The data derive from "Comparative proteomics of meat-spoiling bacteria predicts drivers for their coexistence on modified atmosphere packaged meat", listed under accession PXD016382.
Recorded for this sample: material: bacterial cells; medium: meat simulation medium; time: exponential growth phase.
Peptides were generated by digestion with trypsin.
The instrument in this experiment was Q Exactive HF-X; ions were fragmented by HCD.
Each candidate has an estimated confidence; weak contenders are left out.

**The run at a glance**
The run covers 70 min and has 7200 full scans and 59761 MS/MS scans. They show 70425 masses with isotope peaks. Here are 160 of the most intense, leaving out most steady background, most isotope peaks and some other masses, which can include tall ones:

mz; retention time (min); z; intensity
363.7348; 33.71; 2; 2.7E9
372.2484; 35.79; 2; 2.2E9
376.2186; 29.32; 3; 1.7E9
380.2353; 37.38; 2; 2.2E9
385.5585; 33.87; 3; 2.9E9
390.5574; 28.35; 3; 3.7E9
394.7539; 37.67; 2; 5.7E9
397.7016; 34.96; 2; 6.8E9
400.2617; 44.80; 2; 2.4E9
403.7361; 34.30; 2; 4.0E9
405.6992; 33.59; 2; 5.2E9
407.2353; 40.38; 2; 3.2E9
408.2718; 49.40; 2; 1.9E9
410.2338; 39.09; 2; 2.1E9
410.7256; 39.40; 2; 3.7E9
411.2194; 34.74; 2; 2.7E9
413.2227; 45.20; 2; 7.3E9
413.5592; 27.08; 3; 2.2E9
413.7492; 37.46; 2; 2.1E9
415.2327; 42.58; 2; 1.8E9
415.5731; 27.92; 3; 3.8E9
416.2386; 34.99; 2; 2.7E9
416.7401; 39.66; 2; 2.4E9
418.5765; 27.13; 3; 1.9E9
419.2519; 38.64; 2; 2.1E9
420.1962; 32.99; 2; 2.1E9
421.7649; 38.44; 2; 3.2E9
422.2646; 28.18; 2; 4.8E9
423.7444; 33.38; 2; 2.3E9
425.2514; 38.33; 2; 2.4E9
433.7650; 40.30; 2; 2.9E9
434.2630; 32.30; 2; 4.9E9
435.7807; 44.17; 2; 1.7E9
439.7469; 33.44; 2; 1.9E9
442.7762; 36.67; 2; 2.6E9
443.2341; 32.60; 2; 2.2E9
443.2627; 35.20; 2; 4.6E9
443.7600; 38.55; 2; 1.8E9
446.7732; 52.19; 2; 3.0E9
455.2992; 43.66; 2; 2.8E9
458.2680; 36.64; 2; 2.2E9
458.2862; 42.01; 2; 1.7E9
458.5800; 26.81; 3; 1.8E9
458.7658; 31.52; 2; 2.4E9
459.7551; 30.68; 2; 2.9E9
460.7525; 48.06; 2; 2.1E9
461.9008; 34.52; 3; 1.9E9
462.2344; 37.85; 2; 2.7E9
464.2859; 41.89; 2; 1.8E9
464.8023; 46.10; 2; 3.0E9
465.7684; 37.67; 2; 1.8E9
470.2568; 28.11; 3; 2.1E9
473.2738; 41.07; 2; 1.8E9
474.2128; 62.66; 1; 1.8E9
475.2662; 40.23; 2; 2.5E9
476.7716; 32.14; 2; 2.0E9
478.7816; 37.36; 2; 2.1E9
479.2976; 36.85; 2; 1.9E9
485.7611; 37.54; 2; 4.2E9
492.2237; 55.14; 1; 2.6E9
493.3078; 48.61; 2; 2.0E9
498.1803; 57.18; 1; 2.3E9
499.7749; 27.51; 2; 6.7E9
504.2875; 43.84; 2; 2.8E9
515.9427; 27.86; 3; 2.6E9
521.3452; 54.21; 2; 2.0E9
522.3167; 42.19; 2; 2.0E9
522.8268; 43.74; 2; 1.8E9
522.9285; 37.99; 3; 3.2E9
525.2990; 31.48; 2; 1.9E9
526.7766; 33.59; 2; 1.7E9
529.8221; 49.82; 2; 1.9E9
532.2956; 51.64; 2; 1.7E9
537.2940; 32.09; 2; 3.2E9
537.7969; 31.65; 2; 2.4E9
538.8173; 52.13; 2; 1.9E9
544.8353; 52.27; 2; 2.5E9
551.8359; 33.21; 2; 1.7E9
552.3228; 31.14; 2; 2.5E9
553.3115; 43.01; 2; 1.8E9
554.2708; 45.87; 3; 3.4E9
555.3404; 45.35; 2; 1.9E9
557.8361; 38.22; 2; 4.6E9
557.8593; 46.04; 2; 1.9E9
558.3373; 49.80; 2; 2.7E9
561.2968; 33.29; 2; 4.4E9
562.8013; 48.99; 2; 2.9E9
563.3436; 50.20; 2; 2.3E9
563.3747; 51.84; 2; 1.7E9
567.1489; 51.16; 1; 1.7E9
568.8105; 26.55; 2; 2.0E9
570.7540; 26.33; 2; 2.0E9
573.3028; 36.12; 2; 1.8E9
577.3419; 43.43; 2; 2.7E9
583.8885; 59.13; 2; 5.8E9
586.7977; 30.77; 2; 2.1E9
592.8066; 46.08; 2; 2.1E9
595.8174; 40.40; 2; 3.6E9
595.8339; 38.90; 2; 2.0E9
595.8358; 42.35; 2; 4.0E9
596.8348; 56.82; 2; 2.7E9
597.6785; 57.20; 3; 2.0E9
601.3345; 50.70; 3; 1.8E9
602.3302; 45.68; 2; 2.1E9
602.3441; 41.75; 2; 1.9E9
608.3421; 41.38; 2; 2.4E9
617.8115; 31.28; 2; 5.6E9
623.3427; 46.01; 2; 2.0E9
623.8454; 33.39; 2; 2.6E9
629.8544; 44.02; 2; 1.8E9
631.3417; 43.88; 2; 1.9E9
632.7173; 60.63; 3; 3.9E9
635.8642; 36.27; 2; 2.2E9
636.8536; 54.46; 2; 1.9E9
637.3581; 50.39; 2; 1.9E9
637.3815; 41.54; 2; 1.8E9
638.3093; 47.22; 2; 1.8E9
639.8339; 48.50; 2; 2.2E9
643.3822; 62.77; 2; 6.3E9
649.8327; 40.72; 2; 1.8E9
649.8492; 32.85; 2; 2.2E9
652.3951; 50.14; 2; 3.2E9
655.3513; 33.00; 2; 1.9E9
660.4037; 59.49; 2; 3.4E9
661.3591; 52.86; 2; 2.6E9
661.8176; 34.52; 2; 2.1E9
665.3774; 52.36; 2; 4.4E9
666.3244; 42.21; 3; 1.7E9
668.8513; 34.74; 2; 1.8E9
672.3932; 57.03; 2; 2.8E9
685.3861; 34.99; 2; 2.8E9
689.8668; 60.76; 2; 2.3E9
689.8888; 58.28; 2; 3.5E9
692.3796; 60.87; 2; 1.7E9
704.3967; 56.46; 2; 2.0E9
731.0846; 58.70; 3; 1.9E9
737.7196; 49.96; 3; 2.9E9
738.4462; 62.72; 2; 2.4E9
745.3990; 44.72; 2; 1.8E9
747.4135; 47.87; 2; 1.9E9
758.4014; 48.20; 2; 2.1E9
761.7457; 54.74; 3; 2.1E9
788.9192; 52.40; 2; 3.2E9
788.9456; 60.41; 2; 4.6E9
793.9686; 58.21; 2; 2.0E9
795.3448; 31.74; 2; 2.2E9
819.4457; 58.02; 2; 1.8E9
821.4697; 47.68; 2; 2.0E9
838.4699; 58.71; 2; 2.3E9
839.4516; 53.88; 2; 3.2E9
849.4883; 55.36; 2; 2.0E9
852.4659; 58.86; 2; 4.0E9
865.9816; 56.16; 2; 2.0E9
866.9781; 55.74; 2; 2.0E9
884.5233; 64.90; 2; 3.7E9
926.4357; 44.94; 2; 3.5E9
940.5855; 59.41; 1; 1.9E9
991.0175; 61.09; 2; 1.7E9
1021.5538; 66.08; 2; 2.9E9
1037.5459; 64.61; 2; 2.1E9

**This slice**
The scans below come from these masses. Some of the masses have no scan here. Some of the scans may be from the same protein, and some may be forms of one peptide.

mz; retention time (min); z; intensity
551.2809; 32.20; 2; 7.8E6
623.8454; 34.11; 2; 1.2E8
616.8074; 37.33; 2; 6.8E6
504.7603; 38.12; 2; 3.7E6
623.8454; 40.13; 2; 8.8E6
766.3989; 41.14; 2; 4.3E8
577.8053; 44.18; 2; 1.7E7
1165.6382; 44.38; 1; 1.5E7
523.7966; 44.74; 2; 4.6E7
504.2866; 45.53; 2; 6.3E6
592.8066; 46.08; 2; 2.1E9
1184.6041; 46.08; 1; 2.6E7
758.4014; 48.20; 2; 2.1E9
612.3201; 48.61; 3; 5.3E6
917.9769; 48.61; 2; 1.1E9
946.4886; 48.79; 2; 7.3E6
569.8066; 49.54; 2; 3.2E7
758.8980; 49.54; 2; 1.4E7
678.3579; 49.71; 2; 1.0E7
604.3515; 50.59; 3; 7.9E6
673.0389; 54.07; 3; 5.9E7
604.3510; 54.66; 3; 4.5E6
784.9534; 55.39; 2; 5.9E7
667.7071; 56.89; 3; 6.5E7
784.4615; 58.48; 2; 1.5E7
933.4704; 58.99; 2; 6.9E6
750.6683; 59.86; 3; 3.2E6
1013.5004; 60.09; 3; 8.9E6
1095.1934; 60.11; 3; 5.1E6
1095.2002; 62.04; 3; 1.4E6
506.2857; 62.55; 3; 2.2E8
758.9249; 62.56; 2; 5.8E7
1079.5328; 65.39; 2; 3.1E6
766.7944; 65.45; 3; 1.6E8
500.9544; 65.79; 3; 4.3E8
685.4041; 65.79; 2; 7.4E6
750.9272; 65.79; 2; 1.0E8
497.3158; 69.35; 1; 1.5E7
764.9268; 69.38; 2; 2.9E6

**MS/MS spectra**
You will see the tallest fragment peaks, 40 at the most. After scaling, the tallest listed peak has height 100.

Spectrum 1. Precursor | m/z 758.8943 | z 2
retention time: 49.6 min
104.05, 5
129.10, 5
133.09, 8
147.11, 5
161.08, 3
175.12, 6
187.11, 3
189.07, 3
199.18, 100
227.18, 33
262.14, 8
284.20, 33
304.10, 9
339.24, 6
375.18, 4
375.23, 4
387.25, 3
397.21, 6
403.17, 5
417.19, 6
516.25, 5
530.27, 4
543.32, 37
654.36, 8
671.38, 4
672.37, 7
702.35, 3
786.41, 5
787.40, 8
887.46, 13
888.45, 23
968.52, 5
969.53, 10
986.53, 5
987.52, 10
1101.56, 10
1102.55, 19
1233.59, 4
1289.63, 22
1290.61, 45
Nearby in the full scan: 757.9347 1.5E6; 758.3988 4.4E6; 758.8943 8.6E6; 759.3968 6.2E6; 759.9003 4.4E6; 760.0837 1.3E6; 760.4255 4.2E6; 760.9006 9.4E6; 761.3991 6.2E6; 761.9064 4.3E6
Top hit: IIGMDVTDQ[Deamidated]PALDK, 0.90
From: Enolase (eno, A0A1D2K5L8)
Assignments:
199.18	a2
1290.61	y12
543.32	y5
284.20	b3
227.18	b2
888.45	y8
1102.55	y10
987.52	y9
304.10	int GMD
262.14	y2
787.40	y7
654.36	y6-H2O
672.37	y6
417.19	int IGMD
397.21	int PALD
129.10	y1-H2O
147.11	y1
403.17	int GMDV
104.05	imm M
1233.59	y11
375.23	y3
530.27	b5
189.07	int GM
702.35	y13++
161.08	int GM-CO

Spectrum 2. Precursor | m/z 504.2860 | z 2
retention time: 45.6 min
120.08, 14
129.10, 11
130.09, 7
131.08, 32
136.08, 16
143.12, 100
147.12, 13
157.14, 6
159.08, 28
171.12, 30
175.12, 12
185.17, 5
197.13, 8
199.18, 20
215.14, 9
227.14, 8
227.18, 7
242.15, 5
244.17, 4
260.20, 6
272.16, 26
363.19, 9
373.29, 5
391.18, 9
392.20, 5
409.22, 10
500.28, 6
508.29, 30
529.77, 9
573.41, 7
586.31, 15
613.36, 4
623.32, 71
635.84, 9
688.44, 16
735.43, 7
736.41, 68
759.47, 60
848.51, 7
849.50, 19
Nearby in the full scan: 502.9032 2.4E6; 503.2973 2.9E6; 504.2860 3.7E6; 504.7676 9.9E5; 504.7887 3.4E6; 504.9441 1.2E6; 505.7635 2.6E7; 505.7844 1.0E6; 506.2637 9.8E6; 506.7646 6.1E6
Top hit: SAIIDVYAR, 0.99
From: Enolase (eno, A0A1D2K5L8)
Assignments:
623.32	y5
736.41	y6
131.08	a2
508.29	y4
159.08	b2
272.16	b3
199.18	int II-CO
849.50	y7
136.08	imm Y
175.12	y1
409.22	y3
227.18	int II
500.28	b5
392.20	y3-NH3
244.17	a3

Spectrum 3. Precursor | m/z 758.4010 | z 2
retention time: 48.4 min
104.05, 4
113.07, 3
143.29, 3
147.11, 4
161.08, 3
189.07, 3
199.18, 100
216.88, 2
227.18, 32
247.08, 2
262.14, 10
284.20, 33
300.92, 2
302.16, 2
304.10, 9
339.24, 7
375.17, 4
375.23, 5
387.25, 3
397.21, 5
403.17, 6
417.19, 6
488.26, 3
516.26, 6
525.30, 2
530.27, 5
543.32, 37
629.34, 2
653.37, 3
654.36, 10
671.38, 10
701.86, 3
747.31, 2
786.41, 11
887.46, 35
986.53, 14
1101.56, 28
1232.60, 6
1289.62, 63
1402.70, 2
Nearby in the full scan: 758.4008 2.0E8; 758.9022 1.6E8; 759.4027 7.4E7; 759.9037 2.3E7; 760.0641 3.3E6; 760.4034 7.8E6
Compared with scan 1, the neutral mass is about 0.99 Da lighter. Shared peaks include scan 1's b2, b3, b5, y1, y2, y3 and y5. Shifted by that mass: scan 1's y6 to 671.38, y7 to 786.41, y8 to 887.46, y9 to 986.53, y10 to 1101.56.
Top hit: IIGMDVTDQPALDK, 0.99
From: Enolase (eno, A0A1D2K5L8)
Assignments:
199.18	a2
1289.62	y12
543.32	y5
887.46	y8
284.20	b3
227.18	b2
1101.56	y10
986.53	y9
786.41	y7
654.36	y6-NH3
262.14	y2
671.38	y6
304.10	int GMD
403.17	int GMDV
417.19	int IGMD
1232.60	y11
375.23	y3
530.27	b5
397.21	int PALD
104.05	imm M
147.11	y1
653.37	y6-H2O
189.07	int GM
701.86	y13++
161.08	int GM-CO
302.16	int IGM
1402.70	y13
629.34	b6
247.08	int MD

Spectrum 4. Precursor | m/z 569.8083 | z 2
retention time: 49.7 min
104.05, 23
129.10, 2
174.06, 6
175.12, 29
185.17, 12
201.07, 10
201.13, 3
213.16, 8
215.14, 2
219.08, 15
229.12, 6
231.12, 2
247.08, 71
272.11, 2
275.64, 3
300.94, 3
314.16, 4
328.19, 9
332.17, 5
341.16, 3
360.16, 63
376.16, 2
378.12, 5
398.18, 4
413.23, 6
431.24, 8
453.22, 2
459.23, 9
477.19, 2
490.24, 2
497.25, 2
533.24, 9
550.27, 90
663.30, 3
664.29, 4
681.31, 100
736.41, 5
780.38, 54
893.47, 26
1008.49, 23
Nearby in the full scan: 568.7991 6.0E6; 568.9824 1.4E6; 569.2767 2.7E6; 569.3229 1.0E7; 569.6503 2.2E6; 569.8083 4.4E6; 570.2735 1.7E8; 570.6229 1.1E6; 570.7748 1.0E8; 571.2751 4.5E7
Top hit: MSAIIDVYAR, 0.90
From: Enolase (eno, A0A1D2K5L8)
Assignments:
175.12	y1
104.05	imm M
219.08	b2
201.07	b2-H2O
736.41	y6
272.11	b3-H2O

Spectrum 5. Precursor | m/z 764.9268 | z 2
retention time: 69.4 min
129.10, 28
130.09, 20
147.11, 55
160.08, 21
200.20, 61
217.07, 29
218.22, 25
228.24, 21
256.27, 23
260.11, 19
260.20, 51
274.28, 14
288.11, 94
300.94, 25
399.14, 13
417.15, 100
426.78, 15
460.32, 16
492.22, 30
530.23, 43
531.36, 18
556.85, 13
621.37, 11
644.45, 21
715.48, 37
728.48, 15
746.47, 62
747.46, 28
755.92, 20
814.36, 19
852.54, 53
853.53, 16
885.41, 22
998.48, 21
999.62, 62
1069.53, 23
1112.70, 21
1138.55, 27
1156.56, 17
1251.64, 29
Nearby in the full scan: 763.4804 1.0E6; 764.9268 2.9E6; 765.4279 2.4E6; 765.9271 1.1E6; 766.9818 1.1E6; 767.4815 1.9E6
Top hit: [Formyl]-MGAEIFHALASILK, 0.85
From: Enolase (eno, A0A1D2K5L8)
Assignments:
417.15	b4
288.11	b3
999.62	y9
147.11	y1
852.54	y8
260.20	y2
530.23	b5
715.48	y7
217.07	b2
1251.64	b12-H2O
129.10	y1-H2O
1138.55	b11-H2O
1069.53	b10
885.41	b8
998.48	b9
644.45	y6
1112.70	y10
130.09	y1-NH3
755.92	precursor-H2O++
260.11	a3
814.36	b7
531.36	y5
1156.56	b11
460.32	y4
426.78	y8++
556.85	y10++
399.14	b4-H2O
621.37	y11++

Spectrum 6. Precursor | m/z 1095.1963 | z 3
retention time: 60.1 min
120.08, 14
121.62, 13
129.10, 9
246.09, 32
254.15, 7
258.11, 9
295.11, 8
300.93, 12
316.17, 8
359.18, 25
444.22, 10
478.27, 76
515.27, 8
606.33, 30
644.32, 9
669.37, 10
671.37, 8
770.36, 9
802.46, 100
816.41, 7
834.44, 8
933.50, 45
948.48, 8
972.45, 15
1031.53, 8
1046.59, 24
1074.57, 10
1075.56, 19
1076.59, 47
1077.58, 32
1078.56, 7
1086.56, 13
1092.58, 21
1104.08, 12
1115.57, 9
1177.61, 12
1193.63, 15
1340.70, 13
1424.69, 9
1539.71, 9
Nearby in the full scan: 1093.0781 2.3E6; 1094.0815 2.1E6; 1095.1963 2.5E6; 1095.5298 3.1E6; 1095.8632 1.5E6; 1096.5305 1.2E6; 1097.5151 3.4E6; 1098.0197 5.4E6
Top hit: MNIINGGSHADNSIDFQEFM[Oxidation]IMPVGAPSFK, 0.90
From: Enolase (eno, A0A1D2K5L8)
Assignments:
802.46	y8
478.27	y4
933.50	y9
246.09	b2
606.33	y6
359.18	b3
1046.59	y10
1193.63	y11
972.45	b18++
120.08	imm F
1340.70	y12
258.11	int QE
129.10	y1-H2O
770.36	b15++
1424.69	b14
1539.71	b15
295.11	int FM[Oxidation]
254.15	int PVG

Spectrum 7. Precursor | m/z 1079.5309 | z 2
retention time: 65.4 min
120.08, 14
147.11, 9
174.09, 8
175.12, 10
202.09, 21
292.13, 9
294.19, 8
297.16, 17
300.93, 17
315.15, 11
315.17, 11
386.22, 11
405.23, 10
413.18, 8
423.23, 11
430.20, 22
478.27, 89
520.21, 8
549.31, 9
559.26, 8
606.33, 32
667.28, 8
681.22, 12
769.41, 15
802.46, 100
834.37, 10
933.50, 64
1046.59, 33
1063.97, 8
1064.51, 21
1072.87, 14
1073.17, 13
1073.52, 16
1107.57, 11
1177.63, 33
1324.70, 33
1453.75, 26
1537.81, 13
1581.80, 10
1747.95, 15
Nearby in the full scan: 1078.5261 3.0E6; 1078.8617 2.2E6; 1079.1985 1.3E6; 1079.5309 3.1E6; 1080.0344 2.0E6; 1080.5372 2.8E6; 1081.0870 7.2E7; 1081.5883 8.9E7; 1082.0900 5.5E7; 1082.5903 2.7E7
Compared with scan 6, the neutral mass is about 1125.52 Da lighter. Shared peaks include scan 6's y4, y6, y8, y9 and y10.
Top hit: NSIDFQEFMIMPVGAPSFK, 0.99
From: Enolase (eno, A0A1D2K5L8)
Assignments:
802.46	y8
478.27	y4
933.50	y9
1324.70	y12
1177.63	y11
1046.59	y10
606.33	y6
1453.75	y13
430.20	b4
202.09	b2
297.16	b3-H2O
120.08	imm F
315.17	b3
1581.80	y14
834.37	b7
147.11	y1
549.31	y5
520.21	int DFQE
559.26	b5-H2O
294.19	y2
413.18	b4-NH3
174.09	a2

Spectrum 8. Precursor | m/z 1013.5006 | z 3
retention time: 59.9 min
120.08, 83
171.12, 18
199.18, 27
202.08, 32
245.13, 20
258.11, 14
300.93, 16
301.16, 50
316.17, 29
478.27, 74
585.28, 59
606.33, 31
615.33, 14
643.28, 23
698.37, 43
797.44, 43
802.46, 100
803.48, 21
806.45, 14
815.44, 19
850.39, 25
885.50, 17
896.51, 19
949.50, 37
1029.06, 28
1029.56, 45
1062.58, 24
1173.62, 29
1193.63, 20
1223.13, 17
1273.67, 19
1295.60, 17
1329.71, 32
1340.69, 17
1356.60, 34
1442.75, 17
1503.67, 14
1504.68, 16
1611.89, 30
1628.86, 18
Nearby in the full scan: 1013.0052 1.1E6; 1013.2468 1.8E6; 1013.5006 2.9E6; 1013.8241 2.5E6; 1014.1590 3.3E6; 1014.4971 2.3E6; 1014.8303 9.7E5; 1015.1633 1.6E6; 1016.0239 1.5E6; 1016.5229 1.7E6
Against scan 6, this peptide measures about 245.09 Da lighter. Recurring here: that scan's y4, y6, y8, y11 and y12.
Top hit: IINGGSHADNSIDFQEFMIM[Oxidation]PVGAPSFK, 0.90
From: Enolase (eno, A0A1D2K5L8)
Assignments:
802.46	y8
120.08	imm F
478.27	y4
949.50	y9
202.08	int GGS
606.33	y6
199.18	a2
1062.58	y10
1193.63	y11
1340.69	y12
885.50	y9-CH4SO

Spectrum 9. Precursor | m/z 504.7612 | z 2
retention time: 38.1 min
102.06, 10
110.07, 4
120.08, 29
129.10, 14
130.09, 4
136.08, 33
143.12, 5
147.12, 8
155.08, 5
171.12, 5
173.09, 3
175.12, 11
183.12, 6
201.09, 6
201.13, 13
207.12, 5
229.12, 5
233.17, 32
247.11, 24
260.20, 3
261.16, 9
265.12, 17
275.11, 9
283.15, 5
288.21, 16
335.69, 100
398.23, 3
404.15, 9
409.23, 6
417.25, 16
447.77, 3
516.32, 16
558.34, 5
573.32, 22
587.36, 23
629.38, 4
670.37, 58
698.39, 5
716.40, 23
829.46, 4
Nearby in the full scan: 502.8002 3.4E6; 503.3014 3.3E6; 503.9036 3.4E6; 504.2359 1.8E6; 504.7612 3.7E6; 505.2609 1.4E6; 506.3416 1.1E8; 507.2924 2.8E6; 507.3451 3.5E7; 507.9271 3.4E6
Top hit: EYEAVELR, 0.99
From: Enolase (eno, A0A1D2K5L8)
Assignments:
136.08	imm Y
587.36	y5
716.40	y6
265.12	a2
288.21	y2
516.32	y4
417.25	y3
175.12	y1
102.06	a1
275.11	b2-H2O
404.15	b3-H2O
698.39	y6-H2O

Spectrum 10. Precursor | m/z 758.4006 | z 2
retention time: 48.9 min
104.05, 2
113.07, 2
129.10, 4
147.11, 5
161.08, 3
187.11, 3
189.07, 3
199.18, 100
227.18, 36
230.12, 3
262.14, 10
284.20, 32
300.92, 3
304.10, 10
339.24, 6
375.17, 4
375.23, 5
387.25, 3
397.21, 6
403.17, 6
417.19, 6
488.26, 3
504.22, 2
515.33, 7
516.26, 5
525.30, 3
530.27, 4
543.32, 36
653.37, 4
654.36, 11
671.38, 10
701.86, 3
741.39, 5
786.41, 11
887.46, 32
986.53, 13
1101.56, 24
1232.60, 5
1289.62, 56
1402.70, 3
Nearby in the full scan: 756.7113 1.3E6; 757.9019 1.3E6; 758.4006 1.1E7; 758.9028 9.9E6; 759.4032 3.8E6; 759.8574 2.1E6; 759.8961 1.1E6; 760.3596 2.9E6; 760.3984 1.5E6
Same precursor as scan 3 and at about the same time. Shared peaks include scan 3's y7, y8, y9, y10, y11, y12, y13 and y13++.
Top hit: IIGMDVTDQPALDK, 0.99
From: Enolase (eno, A0A1D2K5L8)
Assignments:
199.18	a2
1289.62	y12
543.32	y5
227.18	b2
284.20	b3
887.46	y8
1101.56	y10
986.53	y9
786.41	y7
654.36	y6-NH3
262.14	y2
671.38	y6
304.10	int GMD
397.21	int PALD
403.17	int GMDV
417.19	int IGMD
1232.60	y11
375.23	y3
147.11	y1
530.27	b5
129.10	y1-H2O
653.37	y6-H2O
189.07	int GM
701.86	y13++
161.08	int GM-CO
1402.70	y13
104.05	imm M

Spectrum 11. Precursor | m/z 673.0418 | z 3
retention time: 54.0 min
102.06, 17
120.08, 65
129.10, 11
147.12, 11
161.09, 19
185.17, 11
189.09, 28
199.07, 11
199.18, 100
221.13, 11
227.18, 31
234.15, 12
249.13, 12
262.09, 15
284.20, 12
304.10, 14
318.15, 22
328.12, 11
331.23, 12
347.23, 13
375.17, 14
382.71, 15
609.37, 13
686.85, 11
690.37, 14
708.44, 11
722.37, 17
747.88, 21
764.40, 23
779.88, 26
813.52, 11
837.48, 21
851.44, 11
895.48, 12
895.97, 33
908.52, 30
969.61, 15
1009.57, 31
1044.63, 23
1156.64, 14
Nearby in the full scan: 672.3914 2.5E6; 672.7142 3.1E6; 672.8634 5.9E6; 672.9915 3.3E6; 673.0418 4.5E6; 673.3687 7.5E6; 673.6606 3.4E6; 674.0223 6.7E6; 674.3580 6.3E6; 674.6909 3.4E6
Against scan 3, the neutral mass is about 501.32 Da heavier. Shared peaks include scan 3's b2, b3 and y1. Moved by the same mass: scan 3's y5 to 1044.63 (y9 here).
Top hit: IIGMDVTDQPALDKLM[Oxidation]IK, 0.60
From: Enolase (eno, A0A1D2K5L8), if the peptide is right
Assignments:
199.18	a2
895.97	y16++
227.18	b2
1044.63	y9
304.10	int GMD
284.20	b3
147.12	y1
129.10	y1-H2O

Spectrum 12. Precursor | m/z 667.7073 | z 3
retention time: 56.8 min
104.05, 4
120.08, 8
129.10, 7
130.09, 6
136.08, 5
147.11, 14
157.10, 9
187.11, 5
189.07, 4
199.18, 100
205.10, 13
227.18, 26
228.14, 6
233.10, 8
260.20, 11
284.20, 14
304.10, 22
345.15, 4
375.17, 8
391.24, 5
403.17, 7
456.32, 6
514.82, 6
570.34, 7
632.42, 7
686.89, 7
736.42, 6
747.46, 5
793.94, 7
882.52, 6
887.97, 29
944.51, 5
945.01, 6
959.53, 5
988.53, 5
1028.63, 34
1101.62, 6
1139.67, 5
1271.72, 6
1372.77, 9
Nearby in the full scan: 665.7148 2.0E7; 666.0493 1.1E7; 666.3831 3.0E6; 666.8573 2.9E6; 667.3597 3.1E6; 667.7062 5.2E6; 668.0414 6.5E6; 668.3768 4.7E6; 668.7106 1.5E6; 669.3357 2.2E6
Relative to scan 3, this peptide measures about 485.31 Da heavier. Recurring here: scan 3's b2, b3 and y1. Moved by the same mass, divided by the ion's charge: scan 3's y2 to 747.46 (y6 here), y5 to 1028.63 (y9 here), y7 to 1271.72 (y11 here), y8 to 1372.77 (y12 here), y13++ to 944.51 (y17++ here).
Top hit: IIGMDVTDQPALDKLMIK, 0.99
From: Enolase (eno, A0A1D2K5L8)
Assignments:
199.18	a2
1028.63	y9
887.97	y16++
227.18	b2
304.10	int GMD
284.20	b3
147.11	y1
260.20	y2
1372.77	y12
403.17	int GMDV
686.89	y12++
570.34	y10-NH3++
793.94	y14++
129.10	y1-H2O
632.42	y5
736.42	y13++
945.01	y17++ iso1
1271.72	y11
130.09	y1-NH3
514.82	y9++
747.46	y6
944.51	y17++
1139.67	y10-NH3
391.24	y3
345.15	int TDQ
189.07	int GM
104.05	imm M

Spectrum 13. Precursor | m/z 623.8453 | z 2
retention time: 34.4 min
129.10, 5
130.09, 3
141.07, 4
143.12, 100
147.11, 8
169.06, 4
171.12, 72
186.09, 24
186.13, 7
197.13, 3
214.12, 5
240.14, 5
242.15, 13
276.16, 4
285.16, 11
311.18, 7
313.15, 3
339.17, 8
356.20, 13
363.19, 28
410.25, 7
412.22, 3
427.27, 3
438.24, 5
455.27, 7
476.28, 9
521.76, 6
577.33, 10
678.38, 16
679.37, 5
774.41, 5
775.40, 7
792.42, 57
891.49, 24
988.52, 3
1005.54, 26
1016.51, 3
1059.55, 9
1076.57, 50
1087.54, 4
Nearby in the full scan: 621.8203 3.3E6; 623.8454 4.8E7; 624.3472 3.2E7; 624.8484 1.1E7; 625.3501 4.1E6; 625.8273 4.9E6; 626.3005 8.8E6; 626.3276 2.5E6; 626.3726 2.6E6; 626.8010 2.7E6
Top hit: AVANVNTTISEK, 0.99
From: Enolase (eno, A0A1D2K5L8)
Assignments:
143.12	a2
171.12	b2
792.42	y7
1076.57	y10
363.19	y3
1005.54	y9
891.49	y8
186.09	int AN
678.38	y6
356.20	b4
242.15	b3
285.16	int VAN
577.33	y5
476.28	y4
1059.55	y10-NH3
339.17	b4-NH3
147.11	y1
186.13	int NV-CO
455.27	b5
775.40	y7-NH3
438.24	b5-NH3
129.10	y1-H2O
214.12	int NV
774.41	y7-H2O
276.16	y2
427.27	a5
988.52	y9-NH3
130.09	y1-NH3

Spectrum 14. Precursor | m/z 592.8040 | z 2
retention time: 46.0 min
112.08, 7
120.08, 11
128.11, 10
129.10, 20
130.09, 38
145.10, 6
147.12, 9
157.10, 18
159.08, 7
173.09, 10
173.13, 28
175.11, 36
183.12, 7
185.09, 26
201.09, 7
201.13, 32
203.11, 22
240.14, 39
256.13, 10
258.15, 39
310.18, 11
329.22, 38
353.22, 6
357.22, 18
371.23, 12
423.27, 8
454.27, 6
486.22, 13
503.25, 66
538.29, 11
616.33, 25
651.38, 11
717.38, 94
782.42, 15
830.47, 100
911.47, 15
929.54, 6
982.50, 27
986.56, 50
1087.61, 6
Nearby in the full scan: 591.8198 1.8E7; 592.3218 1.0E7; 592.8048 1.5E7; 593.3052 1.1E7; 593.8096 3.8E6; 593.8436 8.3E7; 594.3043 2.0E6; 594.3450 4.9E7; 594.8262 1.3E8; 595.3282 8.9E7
Top hit: TTAEMIDLYK, 0.99
From: Enolase (eno, A0A1D2K5L8)
Assignments:
130.09	y1-NH3
175.11	a2
982.50	y8
185.09	b2-H2O
203.11	b2
129.10	y1-H2O
782.42	y6
911.47	y7
538.29	y4
651.38	y5
310.18	y2
256.13	b3-H2O
147.12	y1
423.27	y3

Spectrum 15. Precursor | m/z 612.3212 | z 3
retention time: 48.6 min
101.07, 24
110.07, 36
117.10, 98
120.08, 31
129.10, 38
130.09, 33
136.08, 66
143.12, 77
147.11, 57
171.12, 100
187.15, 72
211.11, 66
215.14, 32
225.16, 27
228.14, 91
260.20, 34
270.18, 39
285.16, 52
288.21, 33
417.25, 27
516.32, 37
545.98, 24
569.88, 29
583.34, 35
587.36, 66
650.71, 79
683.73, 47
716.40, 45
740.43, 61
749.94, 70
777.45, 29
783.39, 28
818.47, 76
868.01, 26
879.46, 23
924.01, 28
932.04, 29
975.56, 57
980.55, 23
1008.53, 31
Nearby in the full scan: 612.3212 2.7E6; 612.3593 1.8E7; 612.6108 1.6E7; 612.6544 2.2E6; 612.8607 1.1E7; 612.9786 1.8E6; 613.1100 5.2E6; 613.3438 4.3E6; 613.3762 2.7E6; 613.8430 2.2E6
Against scan 9, the neutral mass is about 826.43 Da heavier. Recurring here: that scan's y2, y3, y4, y5 and y6.
Top hit: GIVPSGASTGEYEAVELR, 0.90
From: Enolase (eno, A0A1D2K5L8)
Assignments:
171.12	b2
143.12	a2
136.08	imm Y
587.36	y5
716.40	y6
270.18	b3
516.32	y4
288.21	y2
783.39	y15++
417.25	y3

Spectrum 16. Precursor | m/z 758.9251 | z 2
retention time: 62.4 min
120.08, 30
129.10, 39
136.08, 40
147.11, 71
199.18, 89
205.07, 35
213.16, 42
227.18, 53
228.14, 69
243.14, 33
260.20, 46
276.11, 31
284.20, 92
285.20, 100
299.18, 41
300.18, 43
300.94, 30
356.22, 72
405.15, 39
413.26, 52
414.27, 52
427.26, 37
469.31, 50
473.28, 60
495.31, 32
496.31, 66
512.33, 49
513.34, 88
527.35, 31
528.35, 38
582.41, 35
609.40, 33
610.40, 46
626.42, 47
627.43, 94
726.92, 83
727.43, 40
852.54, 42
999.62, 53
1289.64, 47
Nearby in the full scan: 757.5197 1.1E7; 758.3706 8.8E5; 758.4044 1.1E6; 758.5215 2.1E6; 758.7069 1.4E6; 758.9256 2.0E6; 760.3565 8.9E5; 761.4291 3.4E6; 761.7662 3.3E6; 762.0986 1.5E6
Relative to scan 5, this peptide measures about 12.00 Da lighter. Recurring here: that scan's y1, y2, y8 and y9. Shifted by that mass: that scan's b2 to 205.07, b3 to 276.11, b4 to 405.15.
Top hit: M[Oxidation]GAEIFHALASILK, 0.99
From: Enolase (eno, A0A1D2K5L8)
Assignments:
726.92	precursor-CH4SO++
147.11	y1
999.62	y9
260.20	y2
852.54	y8
129.10	y1-H2O
405.15	b4
205.07	b2
276.11	b3
120.08	imm F

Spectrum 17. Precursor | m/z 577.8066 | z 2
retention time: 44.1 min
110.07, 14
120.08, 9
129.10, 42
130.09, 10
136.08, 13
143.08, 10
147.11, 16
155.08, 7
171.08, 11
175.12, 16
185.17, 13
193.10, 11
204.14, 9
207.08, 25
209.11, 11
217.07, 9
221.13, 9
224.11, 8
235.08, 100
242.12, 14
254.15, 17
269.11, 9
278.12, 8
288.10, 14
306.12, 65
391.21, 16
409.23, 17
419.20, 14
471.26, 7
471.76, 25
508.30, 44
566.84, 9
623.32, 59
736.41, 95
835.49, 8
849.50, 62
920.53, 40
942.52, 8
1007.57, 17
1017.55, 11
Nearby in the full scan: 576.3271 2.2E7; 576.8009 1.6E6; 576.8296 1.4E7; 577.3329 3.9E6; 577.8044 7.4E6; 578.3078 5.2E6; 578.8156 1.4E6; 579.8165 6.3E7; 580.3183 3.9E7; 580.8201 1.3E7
Against scan 4, the neutral mass is about 16.00 Da heavier. Recurring here: that scan's y1 and y6. Moved by the same mass: scan 4's b2 to 235.08.
Top hit: M[Oxidation]SAIIDVYAR, 0.99
From: Enolase (eno, A0A1D2K5L8)
Assignments:
235.08	b2
736.41	y6
306.12	b3
849.50	y7
623.32	y5
508.30	y4
920.53	y8
207.08	a2
1007.57	y9
409.23	y3
175.12	y1
391.21	a4
288.10	b3-H2O
242.12	b3-CH4SO
419.20	b4
136.08	imm Y
171.08	b2-CH4SO
217.07	b2-H2O
278.12	a3

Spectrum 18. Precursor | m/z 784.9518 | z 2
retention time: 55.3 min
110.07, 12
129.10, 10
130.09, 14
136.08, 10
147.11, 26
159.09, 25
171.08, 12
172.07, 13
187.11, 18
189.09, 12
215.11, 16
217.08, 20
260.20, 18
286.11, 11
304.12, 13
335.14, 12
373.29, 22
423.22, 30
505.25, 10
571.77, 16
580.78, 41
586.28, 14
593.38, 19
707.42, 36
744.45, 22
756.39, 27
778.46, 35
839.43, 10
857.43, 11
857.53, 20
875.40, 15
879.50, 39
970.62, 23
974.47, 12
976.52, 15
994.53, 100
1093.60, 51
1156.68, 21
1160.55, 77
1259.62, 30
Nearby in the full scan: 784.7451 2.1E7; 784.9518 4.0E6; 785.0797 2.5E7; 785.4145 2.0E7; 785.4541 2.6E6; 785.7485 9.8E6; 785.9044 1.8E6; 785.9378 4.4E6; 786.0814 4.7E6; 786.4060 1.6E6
Top hit: GNLGAN[Deamidated]AILGVSIAAAR, 0.80
From: Enolase (eno, A0A1D2K5L8), if the peptide is right
Assignments:
970.62	y10
744.45	y8
1156.68	y12
857.53	y9
172.07	b2

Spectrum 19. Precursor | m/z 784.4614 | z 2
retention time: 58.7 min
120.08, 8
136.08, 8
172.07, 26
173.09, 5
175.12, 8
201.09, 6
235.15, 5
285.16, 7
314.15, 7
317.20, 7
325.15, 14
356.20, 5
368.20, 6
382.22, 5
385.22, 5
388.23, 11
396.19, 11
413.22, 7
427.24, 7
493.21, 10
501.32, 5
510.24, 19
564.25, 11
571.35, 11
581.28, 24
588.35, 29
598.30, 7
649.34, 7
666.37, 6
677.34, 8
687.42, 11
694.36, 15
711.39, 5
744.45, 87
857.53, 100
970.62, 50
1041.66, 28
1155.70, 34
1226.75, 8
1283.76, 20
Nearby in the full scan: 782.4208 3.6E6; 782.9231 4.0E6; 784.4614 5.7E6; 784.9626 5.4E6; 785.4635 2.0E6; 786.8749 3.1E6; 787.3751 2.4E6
Top hit: GNLGANAILGVSIAAAR, 0.99
From: Enolase (eno, A0A1D2K5L8)
Assignments:
857.53	y9
744.45	y8
970.62	y10
1155.70	y12
588.35	y6
1041.66	y11
172.07	b2
581.28	b7-NH3
1283.76	y14
510.24	b6-NH3
694.36	b8-NH3
325.15	b4-NH3
396.19	b5-NH3
687.42	y7
388.23	y4
1226.75	y13
175.12	y1
285.16	b3
598.30	b7
314.15	int GANA
317.20	y3
413.22	b5
501.32	y5
356.20	int NLGA
385.22	a5
711.39	b8

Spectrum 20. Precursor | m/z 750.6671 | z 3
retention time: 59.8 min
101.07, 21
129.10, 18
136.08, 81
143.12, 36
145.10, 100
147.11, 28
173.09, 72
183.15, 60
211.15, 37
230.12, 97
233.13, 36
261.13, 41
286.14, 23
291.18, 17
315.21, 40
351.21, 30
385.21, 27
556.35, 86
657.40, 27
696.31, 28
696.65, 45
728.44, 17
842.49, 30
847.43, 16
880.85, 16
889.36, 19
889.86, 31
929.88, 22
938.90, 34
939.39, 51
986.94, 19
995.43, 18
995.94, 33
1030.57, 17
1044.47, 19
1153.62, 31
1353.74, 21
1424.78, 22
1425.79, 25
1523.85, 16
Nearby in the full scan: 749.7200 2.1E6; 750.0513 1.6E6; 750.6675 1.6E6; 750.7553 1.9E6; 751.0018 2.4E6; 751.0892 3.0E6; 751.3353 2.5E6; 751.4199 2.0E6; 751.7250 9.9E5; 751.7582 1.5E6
Top hit: YPIVSIEDGLDENDWDGFK with a calcium ion in place of two protons (+37.947 Da); the site is not settled, 0.40
From: Enolase (eno, A0A1D2K5L8), if the peptide is right
Assignments:
136.08	imm Y
939.39	y16++ iso1
696.65	y18+++ iso1
261.13	b2
233.13	a2
938.90	y16++
995.94	y17++ iso1
889.86	y15++ iso1
351.21	y3
696.31	y18+++
147.11	y1
286.14	int DGL
929.88	y16-H2O++
889.36	y15++
129.10	y1-H2O
995.43	y17++
880.85	y15-NH3++

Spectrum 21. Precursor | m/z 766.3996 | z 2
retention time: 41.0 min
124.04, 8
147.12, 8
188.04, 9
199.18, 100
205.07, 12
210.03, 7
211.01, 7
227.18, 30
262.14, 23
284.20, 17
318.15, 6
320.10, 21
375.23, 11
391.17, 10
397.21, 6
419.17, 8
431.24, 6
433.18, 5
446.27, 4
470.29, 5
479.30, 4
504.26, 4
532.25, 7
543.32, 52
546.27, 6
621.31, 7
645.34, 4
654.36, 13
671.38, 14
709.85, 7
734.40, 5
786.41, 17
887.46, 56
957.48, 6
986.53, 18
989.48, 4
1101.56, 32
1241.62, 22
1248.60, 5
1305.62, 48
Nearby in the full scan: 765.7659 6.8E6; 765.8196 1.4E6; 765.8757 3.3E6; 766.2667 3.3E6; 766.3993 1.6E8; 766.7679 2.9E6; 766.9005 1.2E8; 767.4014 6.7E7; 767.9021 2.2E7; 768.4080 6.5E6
Relative to scan 3, the neutral mass is about 16.00 Da heavier. Recurring here: scan 3's y2, y3, y5, y6, y7, y8, y9 and y10. Shifted by that mass, divided by the ion's charge: that scan's b5 to 546.27, b6 to 645.34, y11 to 1248.60, y12 to 1305.62, y13++ to 709.85.
Top hit: IIGM[Oxidation]DVTDQPALDK, 0.99
From: Enolase (eno, A0A1D2K5L8)
Assignments:
199.18	a2
887.46	y8
543.32	y5
1305.62	y12
1101.56	y10
227.18	b2
262.14	y2
1241.62	y12-CH4SO
320.10	int GM[Oxidation]D
986.53	y9
284.20	b3
786.41	y7
671.38	y6
654.36	y6-NH3
205.07	int GM[Oxidation]
375.23	y3
419.17	int GM[Oxidation]DV
147.12	y1
709.85	y13++
318.15	int IGM[Oxidation]
397.21	int PALD
431.24	b4
546.27	b5
734.40	precursor-CH4SO++
433.18	int IGM[Oxidation]D
1248.60	y11
989.48	b9
645.34	b6
446.27	y4

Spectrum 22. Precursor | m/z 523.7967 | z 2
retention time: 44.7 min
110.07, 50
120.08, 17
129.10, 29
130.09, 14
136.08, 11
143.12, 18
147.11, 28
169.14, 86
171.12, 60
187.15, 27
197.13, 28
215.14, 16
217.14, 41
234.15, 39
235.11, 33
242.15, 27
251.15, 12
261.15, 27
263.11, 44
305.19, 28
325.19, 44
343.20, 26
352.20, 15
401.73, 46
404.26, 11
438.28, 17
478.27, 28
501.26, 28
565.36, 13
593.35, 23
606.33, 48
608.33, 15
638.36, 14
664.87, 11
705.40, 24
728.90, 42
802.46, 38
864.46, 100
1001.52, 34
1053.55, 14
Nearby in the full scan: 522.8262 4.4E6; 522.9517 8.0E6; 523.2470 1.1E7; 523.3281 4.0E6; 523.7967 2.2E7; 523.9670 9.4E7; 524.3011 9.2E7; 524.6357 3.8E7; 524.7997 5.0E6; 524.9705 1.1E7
Compared with scan 7, this peptide measures about 1111.47 Da lighter. Shared peaks include that scan's y1, y4, y6 and y8.
Top hit: IMPVGAPSFK, 0.99
From: Enolase (eno, A0A1D2K5L8)
Assignments:
606.33	y6
401.73	y8++
325.19	int PVGA
217.14	a2
802.46	y8
129.10	y1-H2O
147.11	y1
478.27	y4
705.40	y7
120.08	imm F
130.09	y1-NH3

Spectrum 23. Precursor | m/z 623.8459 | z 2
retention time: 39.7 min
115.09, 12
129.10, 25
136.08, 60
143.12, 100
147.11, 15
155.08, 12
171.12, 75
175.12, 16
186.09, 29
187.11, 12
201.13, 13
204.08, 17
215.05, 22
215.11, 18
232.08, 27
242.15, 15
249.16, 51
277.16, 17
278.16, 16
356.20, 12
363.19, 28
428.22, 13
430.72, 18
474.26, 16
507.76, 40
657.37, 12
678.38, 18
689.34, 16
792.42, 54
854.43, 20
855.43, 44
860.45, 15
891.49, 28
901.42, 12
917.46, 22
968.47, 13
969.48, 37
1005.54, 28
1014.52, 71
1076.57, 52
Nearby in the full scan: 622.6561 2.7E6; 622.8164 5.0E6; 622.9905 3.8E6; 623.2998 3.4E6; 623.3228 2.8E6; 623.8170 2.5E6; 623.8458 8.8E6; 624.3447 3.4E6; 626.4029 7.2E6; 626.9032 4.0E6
The same precursor as scan 13, but 5 min later. Shared peaks include that scan's b4, y1, y3, y6, y7, y8, y9 and y10.
Top hit: AVANVNTTISEK, 0.99
From: Enolase (eno, A0A1D2K5L8)
Assignments:
143.12	a2
171.12	b2
792.42	y7
1076.57	y10
363.19	y3
1005.54	y9
891.49	y8
129.10	y1-H2O
678.38	y6
147.11	y1
242.15	b3
356.20	b4

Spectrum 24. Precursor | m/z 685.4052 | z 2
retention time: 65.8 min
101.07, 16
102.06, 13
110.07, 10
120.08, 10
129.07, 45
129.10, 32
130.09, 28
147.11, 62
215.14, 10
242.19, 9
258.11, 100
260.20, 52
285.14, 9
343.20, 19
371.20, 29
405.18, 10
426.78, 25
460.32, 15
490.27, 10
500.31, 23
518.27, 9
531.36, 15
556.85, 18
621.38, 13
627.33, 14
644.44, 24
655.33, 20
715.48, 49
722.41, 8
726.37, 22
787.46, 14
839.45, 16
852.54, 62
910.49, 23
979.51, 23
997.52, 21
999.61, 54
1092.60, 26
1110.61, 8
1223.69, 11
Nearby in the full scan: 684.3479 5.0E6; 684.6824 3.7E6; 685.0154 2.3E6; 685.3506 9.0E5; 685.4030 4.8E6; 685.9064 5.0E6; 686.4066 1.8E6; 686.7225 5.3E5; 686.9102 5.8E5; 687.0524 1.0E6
Compared with scan 16, the neutral mass is about 147.04 Da lighter. The peaks in common include scan 16's y1, y2, y8 and y9. Shifted by that mass: scan 16's b3 to 129.07 (b2 here), b4 to 258.11 (b3 here).
Top hit: GAEIFHALASILK, 0.99
From: Enolase (eno, A0A1D2K5L8)
Assignments:
258.11	b3
852.54	y8
147.11	y1
999.61	y9
260.20	y2
715.48	y7
129.07	b2
129.10	y1-H2O
371.20	b4
130.09	y1-NH3
1092.60	b11-H2O
426.78	y8++
644.44	y6
979.51	b10-H2O
910.49	b9
500.31	y9++
726.37	b7
997.52	b10
655.33	b6
343.20	a4
556.85	y10++
101.07	a2
839.45	b8
460.32	y4
531.36	y5
627.33	a6
102.06	imm E
621.38	y11++
1223.69	b12
110.07	imm H
490.27	a5
120.08	imm F
285.14	int FH
242.19	y2-H2O
518.27	b5
1110.61	b11

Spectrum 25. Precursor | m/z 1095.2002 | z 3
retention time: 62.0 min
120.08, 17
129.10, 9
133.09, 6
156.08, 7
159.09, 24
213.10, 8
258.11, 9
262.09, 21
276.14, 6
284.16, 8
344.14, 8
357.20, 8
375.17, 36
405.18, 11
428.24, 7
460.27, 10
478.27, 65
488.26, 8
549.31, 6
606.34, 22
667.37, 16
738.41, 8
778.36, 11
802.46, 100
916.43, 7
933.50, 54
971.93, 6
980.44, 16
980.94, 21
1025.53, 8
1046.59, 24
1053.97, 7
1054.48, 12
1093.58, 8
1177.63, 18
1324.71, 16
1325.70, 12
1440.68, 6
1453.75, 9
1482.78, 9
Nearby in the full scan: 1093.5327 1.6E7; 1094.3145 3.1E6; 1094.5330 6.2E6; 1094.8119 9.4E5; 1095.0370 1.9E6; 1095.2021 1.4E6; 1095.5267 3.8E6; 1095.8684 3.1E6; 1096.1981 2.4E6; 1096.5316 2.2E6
The same precursor as scan 6, but 2 min later. A modification may sit on another residue here, which would move the fragments between the two sites. Recurring here: scan 6's y4, y6, y8, y9 and y10.
Top hit: M[Oxidation]NIINGGSHADNSIDFQEFMIMPVGAPSFK, 0.90
From: Enolase (eno, A0A1D2K5L8)
Assignments:
802.46	y8
478.27	y4
933.50	y9
375.17	b3
1046.59	y10
606.34	y6
262.09	b2
980.94	b18++ iso1
1177.63	y11
120.08	imm F
1324.71	y12
980.44	b18++
1054.48	b19++ iso1
778.36	b15++
405.18	int FQE
460.27	y4-H2O
129.10	y1-H2O
1453.75	y13
488.26	b4
1053.97	b19++
549.31	y5
276.14	int FQ
1440.68	b14
971.93	b18-NH3++

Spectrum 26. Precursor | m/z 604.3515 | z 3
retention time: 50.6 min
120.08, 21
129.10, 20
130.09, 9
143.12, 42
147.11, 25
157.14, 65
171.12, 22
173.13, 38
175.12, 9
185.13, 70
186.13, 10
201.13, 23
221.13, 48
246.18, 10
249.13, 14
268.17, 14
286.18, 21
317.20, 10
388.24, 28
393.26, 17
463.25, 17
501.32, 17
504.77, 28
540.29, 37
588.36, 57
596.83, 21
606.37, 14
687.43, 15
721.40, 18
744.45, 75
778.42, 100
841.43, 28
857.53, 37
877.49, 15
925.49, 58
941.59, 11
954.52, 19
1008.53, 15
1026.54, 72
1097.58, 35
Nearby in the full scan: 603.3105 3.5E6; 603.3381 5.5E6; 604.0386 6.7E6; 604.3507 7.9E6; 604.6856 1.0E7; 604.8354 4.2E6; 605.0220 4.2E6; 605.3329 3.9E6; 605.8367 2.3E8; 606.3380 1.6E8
Top hit: N[Deamidated]KGNLGANAILGVSIAAAR, 0.40 / NKGNLGAN[Deamidated]AILGVSIAAAR, 0.30 / NKGN[Deamidated]LGANAILGVSIAAAR, 0.25
Too few site-determining ions to place the modification firmly.
From: Enolase (eno, A0A1D2K5L8)
Assignments, assuming the first:
744.45	y8
588.36	y6
857.53	y9
388.24	y4
841.43	b9
954.52	b10
501.32	y5
687.43	y7
317.20	y3
175.12	y1

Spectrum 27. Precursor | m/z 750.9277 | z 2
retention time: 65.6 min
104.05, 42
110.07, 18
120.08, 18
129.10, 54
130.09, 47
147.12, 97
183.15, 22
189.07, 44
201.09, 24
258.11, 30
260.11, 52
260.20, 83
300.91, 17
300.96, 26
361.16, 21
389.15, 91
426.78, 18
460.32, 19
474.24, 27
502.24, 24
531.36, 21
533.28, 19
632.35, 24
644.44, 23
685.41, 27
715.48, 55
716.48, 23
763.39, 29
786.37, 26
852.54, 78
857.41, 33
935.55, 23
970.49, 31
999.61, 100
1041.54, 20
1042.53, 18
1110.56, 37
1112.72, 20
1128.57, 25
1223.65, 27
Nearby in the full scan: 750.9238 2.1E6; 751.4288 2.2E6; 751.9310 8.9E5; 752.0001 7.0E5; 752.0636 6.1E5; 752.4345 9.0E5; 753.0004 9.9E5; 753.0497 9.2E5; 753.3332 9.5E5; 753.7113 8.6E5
Compared with scan 16, the neutral mass is about 15.99 Da lighter. Shared peaks include scan 16's y1, y2, y8 and y9. Shifted by that mass: scan 16's b2 to 189.07, b3 to 260.11, b4 to 389.15.
Top hit: MGAEIFHALASILK, 0.99
From: Enolase (eno, A0A1D2K5L8)
Assignments:
999.61	y9
147.12	y1
389.15	b4
260.20	y2
852.54	y8
715.48	y7
129.10	y1-H2O
260.11	b3
130.09	y1-NH3
189.07	b2
104.05	imm M
1110.56	b11-H2O
857.41	b8
970.49	b9
258.11	int GAE
685.41	y13++
474.24	a5
1223.65	b12-H2O
786.37	b7
1128.57	b11
201.09	int AE
502.24	b5
644.44	y6
531.36	y5
361.16	a4
1041.54	b10
460.32	y4
426.78	y8++
110.07	imm H
120.08	imm F

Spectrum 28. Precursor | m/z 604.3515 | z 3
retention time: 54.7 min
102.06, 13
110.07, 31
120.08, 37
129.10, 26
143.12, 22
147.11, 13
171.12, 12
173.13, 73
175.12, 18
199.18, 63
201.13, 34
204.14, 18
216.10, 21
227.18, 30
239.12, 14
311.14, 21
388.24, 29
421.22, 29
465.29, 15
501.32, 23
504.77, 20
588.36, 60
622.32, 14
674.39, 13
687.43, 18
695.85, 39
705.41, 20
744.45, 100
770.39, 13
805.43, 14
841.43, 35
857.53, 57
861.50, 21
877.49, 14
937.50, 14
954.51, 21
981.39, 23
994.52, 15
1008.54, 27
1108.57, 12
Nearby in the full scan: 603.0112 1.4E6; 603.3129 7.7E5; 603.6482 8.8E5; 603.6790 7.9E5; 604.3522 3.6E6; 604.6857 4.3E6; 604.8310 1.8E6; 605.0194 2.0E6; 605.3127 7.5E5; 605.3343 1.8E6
Top hit: N[Deamidated]KGNLGANAILGVSIAAAR, 0.35 / NKGN[Deamidated]LGANAILGVSIAAAR, 0.30 / NKGNLGAN[Deamidated]AILGVSIAAAR, 0.30
Too few site-determining ions to place the modification firmly.
From: Enolase (eno, A0A1D2K5L8)
Assignments, assuming the first:
744.45	y8
588.36	y6
857.53	y9
841.43	b9
421.22	b9++
388.24	y4
501.32	y5
954.51	b10
687.43	y7
175.12	y1
770.39	b8

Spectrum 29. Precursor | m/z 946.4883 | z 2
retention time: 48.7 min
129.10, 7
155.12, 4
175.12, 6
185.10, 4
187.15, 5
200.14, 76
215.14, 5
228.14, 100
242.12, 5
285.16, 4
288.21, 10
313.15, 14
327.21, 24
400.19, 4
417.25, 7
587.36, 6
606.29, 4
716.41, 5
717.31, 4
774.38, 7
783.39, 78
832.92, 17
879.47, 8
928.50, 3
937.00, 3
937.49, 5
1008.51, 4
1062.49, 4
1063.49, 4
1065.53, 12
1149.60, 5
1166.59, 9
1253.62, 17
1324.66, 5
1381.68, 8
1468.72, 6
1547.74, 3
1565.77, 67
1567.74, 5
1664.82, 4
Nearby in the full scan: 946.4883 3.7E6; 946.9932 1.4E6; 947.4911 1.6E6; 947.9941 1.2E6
Relative to scan 15, the neutral mass is about 57.02 Da heavier. Shared peaks include scan 15's y2, y3, y5, y6 and y15++. Shifted by that mass: that scan's b2 to 228.14, b3 to 327.21.
Top hit: [Carbamidomethyl]-GIVPSGASTGEYEAVELR, 0.70
From: Enolase (eno, A0A1D2K5L8), if the peptide is right
Assignments:
228.14	b2
783.39	y15++
200.14	a2
1565.77	y15
327.21	b3
832.92	y16++
1253.62	y11
313.15	int PSGA
1065.53	y9
288.21	y2
1166.59	y10
879.47	y7
1381.68	y13
417.25	y3
774.38	y15-H2O++
1468.72	y14
587.36	y5
175.12	y1
1324.66	y12
242.12	int PSG
716.41	y6
185.10	int PS
400.19	int PSGAS
1008.51	y8
1547.74	y15-H2O

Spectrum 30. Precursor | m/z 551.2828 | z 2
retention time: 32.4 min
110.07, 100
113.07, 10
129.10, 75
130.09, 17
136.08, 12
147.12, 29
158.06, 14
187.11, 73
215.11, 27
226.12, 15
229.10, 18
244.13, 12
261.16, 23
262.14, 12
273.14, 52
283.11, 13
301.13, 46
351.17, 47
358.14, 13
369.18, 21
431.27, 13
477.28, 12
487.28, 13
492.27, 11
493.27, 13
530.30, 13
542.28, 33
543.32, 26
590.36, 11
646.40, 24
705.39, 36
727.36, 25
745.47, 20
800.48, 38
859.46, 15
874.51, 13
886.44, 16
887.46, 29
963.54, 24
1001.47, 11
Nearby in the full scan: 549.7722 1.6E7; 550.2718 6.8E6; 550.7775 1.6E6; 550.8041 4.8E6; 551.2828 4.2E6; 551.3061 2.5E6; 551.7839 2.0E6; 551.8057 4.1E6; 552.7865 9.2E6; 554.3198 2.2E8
Against scan 10, this peptide measures about 414.24 Da lighter. Recurring here: scan 10's y1, y2, y5 and y8.
Top hit: DVTDQPALDK, 0.80
From: Enolase (eno, A0A1D2K5L8), if the peptide is right
Assignments:
129.10	y1-H2O
187.11	a2
542.28	precursor-H2O++
887.46	y8
147.12	y1
215.11	b2
543.32	y5
130.09	y1-NH3
262.14	y2
244.13	y2-H2O

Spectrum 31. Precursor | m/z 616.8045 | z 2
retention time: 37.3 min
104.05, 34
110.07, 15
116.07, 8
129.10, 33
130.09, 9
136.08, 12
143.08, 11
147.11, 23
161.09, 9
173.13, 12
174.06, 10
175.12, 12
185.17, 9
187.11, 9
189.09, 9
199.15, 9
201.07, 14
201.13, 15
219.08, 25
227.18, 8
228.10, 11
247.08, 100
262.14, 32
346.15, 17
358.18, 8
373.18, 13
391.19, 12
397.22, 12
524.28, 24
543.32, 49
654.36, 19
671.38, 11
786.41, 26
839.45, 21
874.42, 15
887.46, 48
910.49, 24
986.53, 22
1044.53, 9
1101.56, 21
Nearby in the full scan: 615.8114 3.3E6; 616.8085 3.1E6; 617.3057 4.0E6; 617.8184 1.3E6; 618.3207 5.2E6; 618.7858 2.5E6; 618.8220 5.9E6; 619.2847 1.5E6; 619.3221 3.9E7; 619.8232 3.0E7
Relative to scan 10, this peptide measures about 283.19 Da lighter. The peaks in common include scan 10's y1, y2, y5, y6, y7, y8, y9 and y10. Shifted by that mass: that scan's b5 to 247.08 (b2 here).
Top hit: MDVTDQPALDK, 0.99
From: Enolase (eno, A0A1D2K5L8)
Assignments:
247.08	b2
543.32	y5
887.46	y8
104.05	imm M
129.10	y1-H2O
262.14	y2
786.41	y7
219.08	a2
147.11	y1
986.53	y9
1101.56	y10
654.36	y6-NH3
346.15	b3
201.13	int VT
173.13	int VT-CO
397.22	int PALD
671.38	y6
130.09	y1-NH3

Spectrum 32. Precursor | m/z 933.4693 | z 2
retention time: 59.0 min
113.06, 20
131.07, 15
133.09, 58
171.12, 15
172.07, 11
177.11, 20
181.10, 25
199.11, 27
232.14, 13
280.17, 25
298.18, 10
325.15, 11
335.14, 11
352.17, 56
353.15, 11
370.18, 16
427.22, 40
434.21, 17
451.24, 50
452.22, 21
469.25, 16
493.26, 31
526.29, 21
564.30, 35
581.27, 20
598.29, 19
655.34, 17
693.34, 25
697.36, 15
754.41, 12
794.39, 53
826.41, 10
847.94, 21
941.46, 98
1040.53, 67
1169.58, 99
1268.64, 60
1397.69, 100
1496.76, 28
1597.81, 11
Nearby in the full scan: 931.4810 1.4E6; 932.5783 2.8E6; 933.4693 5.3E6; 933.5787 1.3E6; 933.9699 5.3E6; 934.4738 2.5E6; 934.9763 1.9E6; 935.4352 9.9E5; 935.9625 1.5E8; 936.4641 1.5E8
Top hit: GNPTVEVEVFTEAGGFGR, 0.99
From: Enolase (eno, A0A1D2K5L8)
Assignments:
1397.69	y13
1169.58	y11
941.46	y9
1040.53	y10
1268.64	y12
352.17	b4-H2O
794.39	y8
451.24	b5-H2O
427.22	int PTVE
564.30	y6
493.26	y5
1496.76	y14
199.11	int PT
280.17	int PTV-H2O
693.34	y7
181.10	int PT-H2O
847.94	y16++
526.29	int PTVEV
452.22	b5-NH3
581.27	b6-NH3
598.29	b6
655.34	int PTVEVE
370.18	b4
469.25	b5
171.12	int PT-CO
697.36	b7
232.14	y2
172.07	b2
353.15	b4-NH3
1597.81	y15
826.41	b8
298.18	int PTV

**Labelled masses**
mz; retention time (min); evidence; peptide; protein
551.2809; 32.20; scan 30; DVTDQPALDK (uncertain); eno, if the peptide is right
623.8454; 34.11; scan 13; AVANVNTTISEK; eno
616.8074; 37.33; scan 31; MDVTDQPALDK; eno
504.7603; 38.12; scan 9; EYEAVELR; eno
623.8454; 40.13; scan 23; AVANVNTTISEK; eno
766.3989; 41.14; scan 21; IIGM[Oxidation]DVTDQPALDK; eno
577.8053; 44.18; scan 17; M[Oxidation]SAIIDVYAR; eno
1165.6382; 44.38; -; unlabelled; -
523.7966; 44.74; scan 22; IMPVGAPSFK; eno
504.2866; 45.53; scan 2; SAIIDVYAR; eno
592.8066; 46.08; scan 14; TTAEMIDLYK; eno
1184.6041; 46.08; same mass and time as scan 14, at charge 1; TTAEMIDLYK; eno
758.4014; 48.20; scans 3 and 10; IIGMDVTDQPALDK; eno
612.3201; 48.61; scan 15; GIVPSGASTGEYEAVELR; eno
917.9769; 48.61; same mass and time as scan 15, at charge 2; GIVPSGASTGEYEAVELR; eno
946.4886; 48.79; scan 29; [Carbamidomethyl]-GIVPSGASTGEYEAVELR (uncertain); eno, if the peptide is right
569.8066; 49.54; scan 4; MSAIIDVYAR; eno
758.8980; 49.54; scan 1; IIGMDVTDQ[Deamidated]PALDK; eno
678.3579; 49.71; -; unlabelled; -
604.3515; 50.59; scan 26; N[Deamidated]KGNLGANAILGVSIAAAR (site uncertain); eno
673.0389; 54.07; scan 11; IIGMDVTDQPALDKLM[Oxidation]IK (uncertain); eno, if the peptide is right
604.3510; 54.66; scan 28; N[Deamidated]KGNLGANAILGVSIAAAR (site uncertain); eno
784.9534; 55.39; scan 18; GNLGAN[Deamidated]AILGVSIAAAR (uncertain); eno, if the peptide is right
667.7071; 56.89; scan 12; IIGMDVTDQPALDKLMIK; eno
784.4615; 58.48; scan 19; GNLGANAILGVSIAAAR; eno
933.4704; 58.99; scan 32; GNPTVEVEVFTEAGGFGR; eno
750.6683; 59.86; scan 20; YPIVSIEDGLDENDWDGFK with a calcium ion in place of two protons (+37.947 Da) (unlocalised) (only a guess); eno, if the peptide is right
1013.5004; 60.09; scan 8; IINGGSHADNSIDFQEFMIM[Oxidation]PVGAPSFK; eno
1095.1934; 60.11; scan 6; MNIINGGSHADNSIDFQEFM[Oxidation]IMPVGAPSFK; eno
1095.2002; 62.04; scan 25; M[Oxidation]NIINGGSHADNSIDFQEFMIMPVGAPSFK; eno
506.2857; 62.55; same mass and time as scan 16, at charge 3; M[Oxidation]GAEIFHALASILK; eno
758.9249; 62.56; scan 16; M[Oxidation]GAEIFHALASILK; eno
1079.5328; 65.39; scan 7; NSIDFQEFMIMPVGAPSFK; eno
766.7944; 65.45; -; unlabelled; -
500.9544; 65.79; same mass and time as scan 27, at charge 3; MGAEIFHALASILK; eno
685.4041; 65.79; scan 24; GAEIFHALASILK; eno
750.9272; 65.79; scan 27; MGAEIFHALASILK; eno
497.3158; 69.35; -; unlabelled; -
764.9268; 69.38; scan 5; [Formyl]-MGAEIFHALASILK; eno

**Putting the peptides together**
- Scans 1, 2, 3, 4, 5, 6, 7, 8, 9, 10, 12, 13, 14, 15, 16, 17, 19, 21, 22, 23, 24, 25, 26, 27, 28, 31 and 32: 18 peptides of Enolase (eno, A0A1D2K5L8). These scans cover residues 1-10, 17-52, 67-96, 102-120, 147-176, 181-194 and 267-276 of its 431 residues. Scans 11, 18, 20, 29 and 30 may belong here too.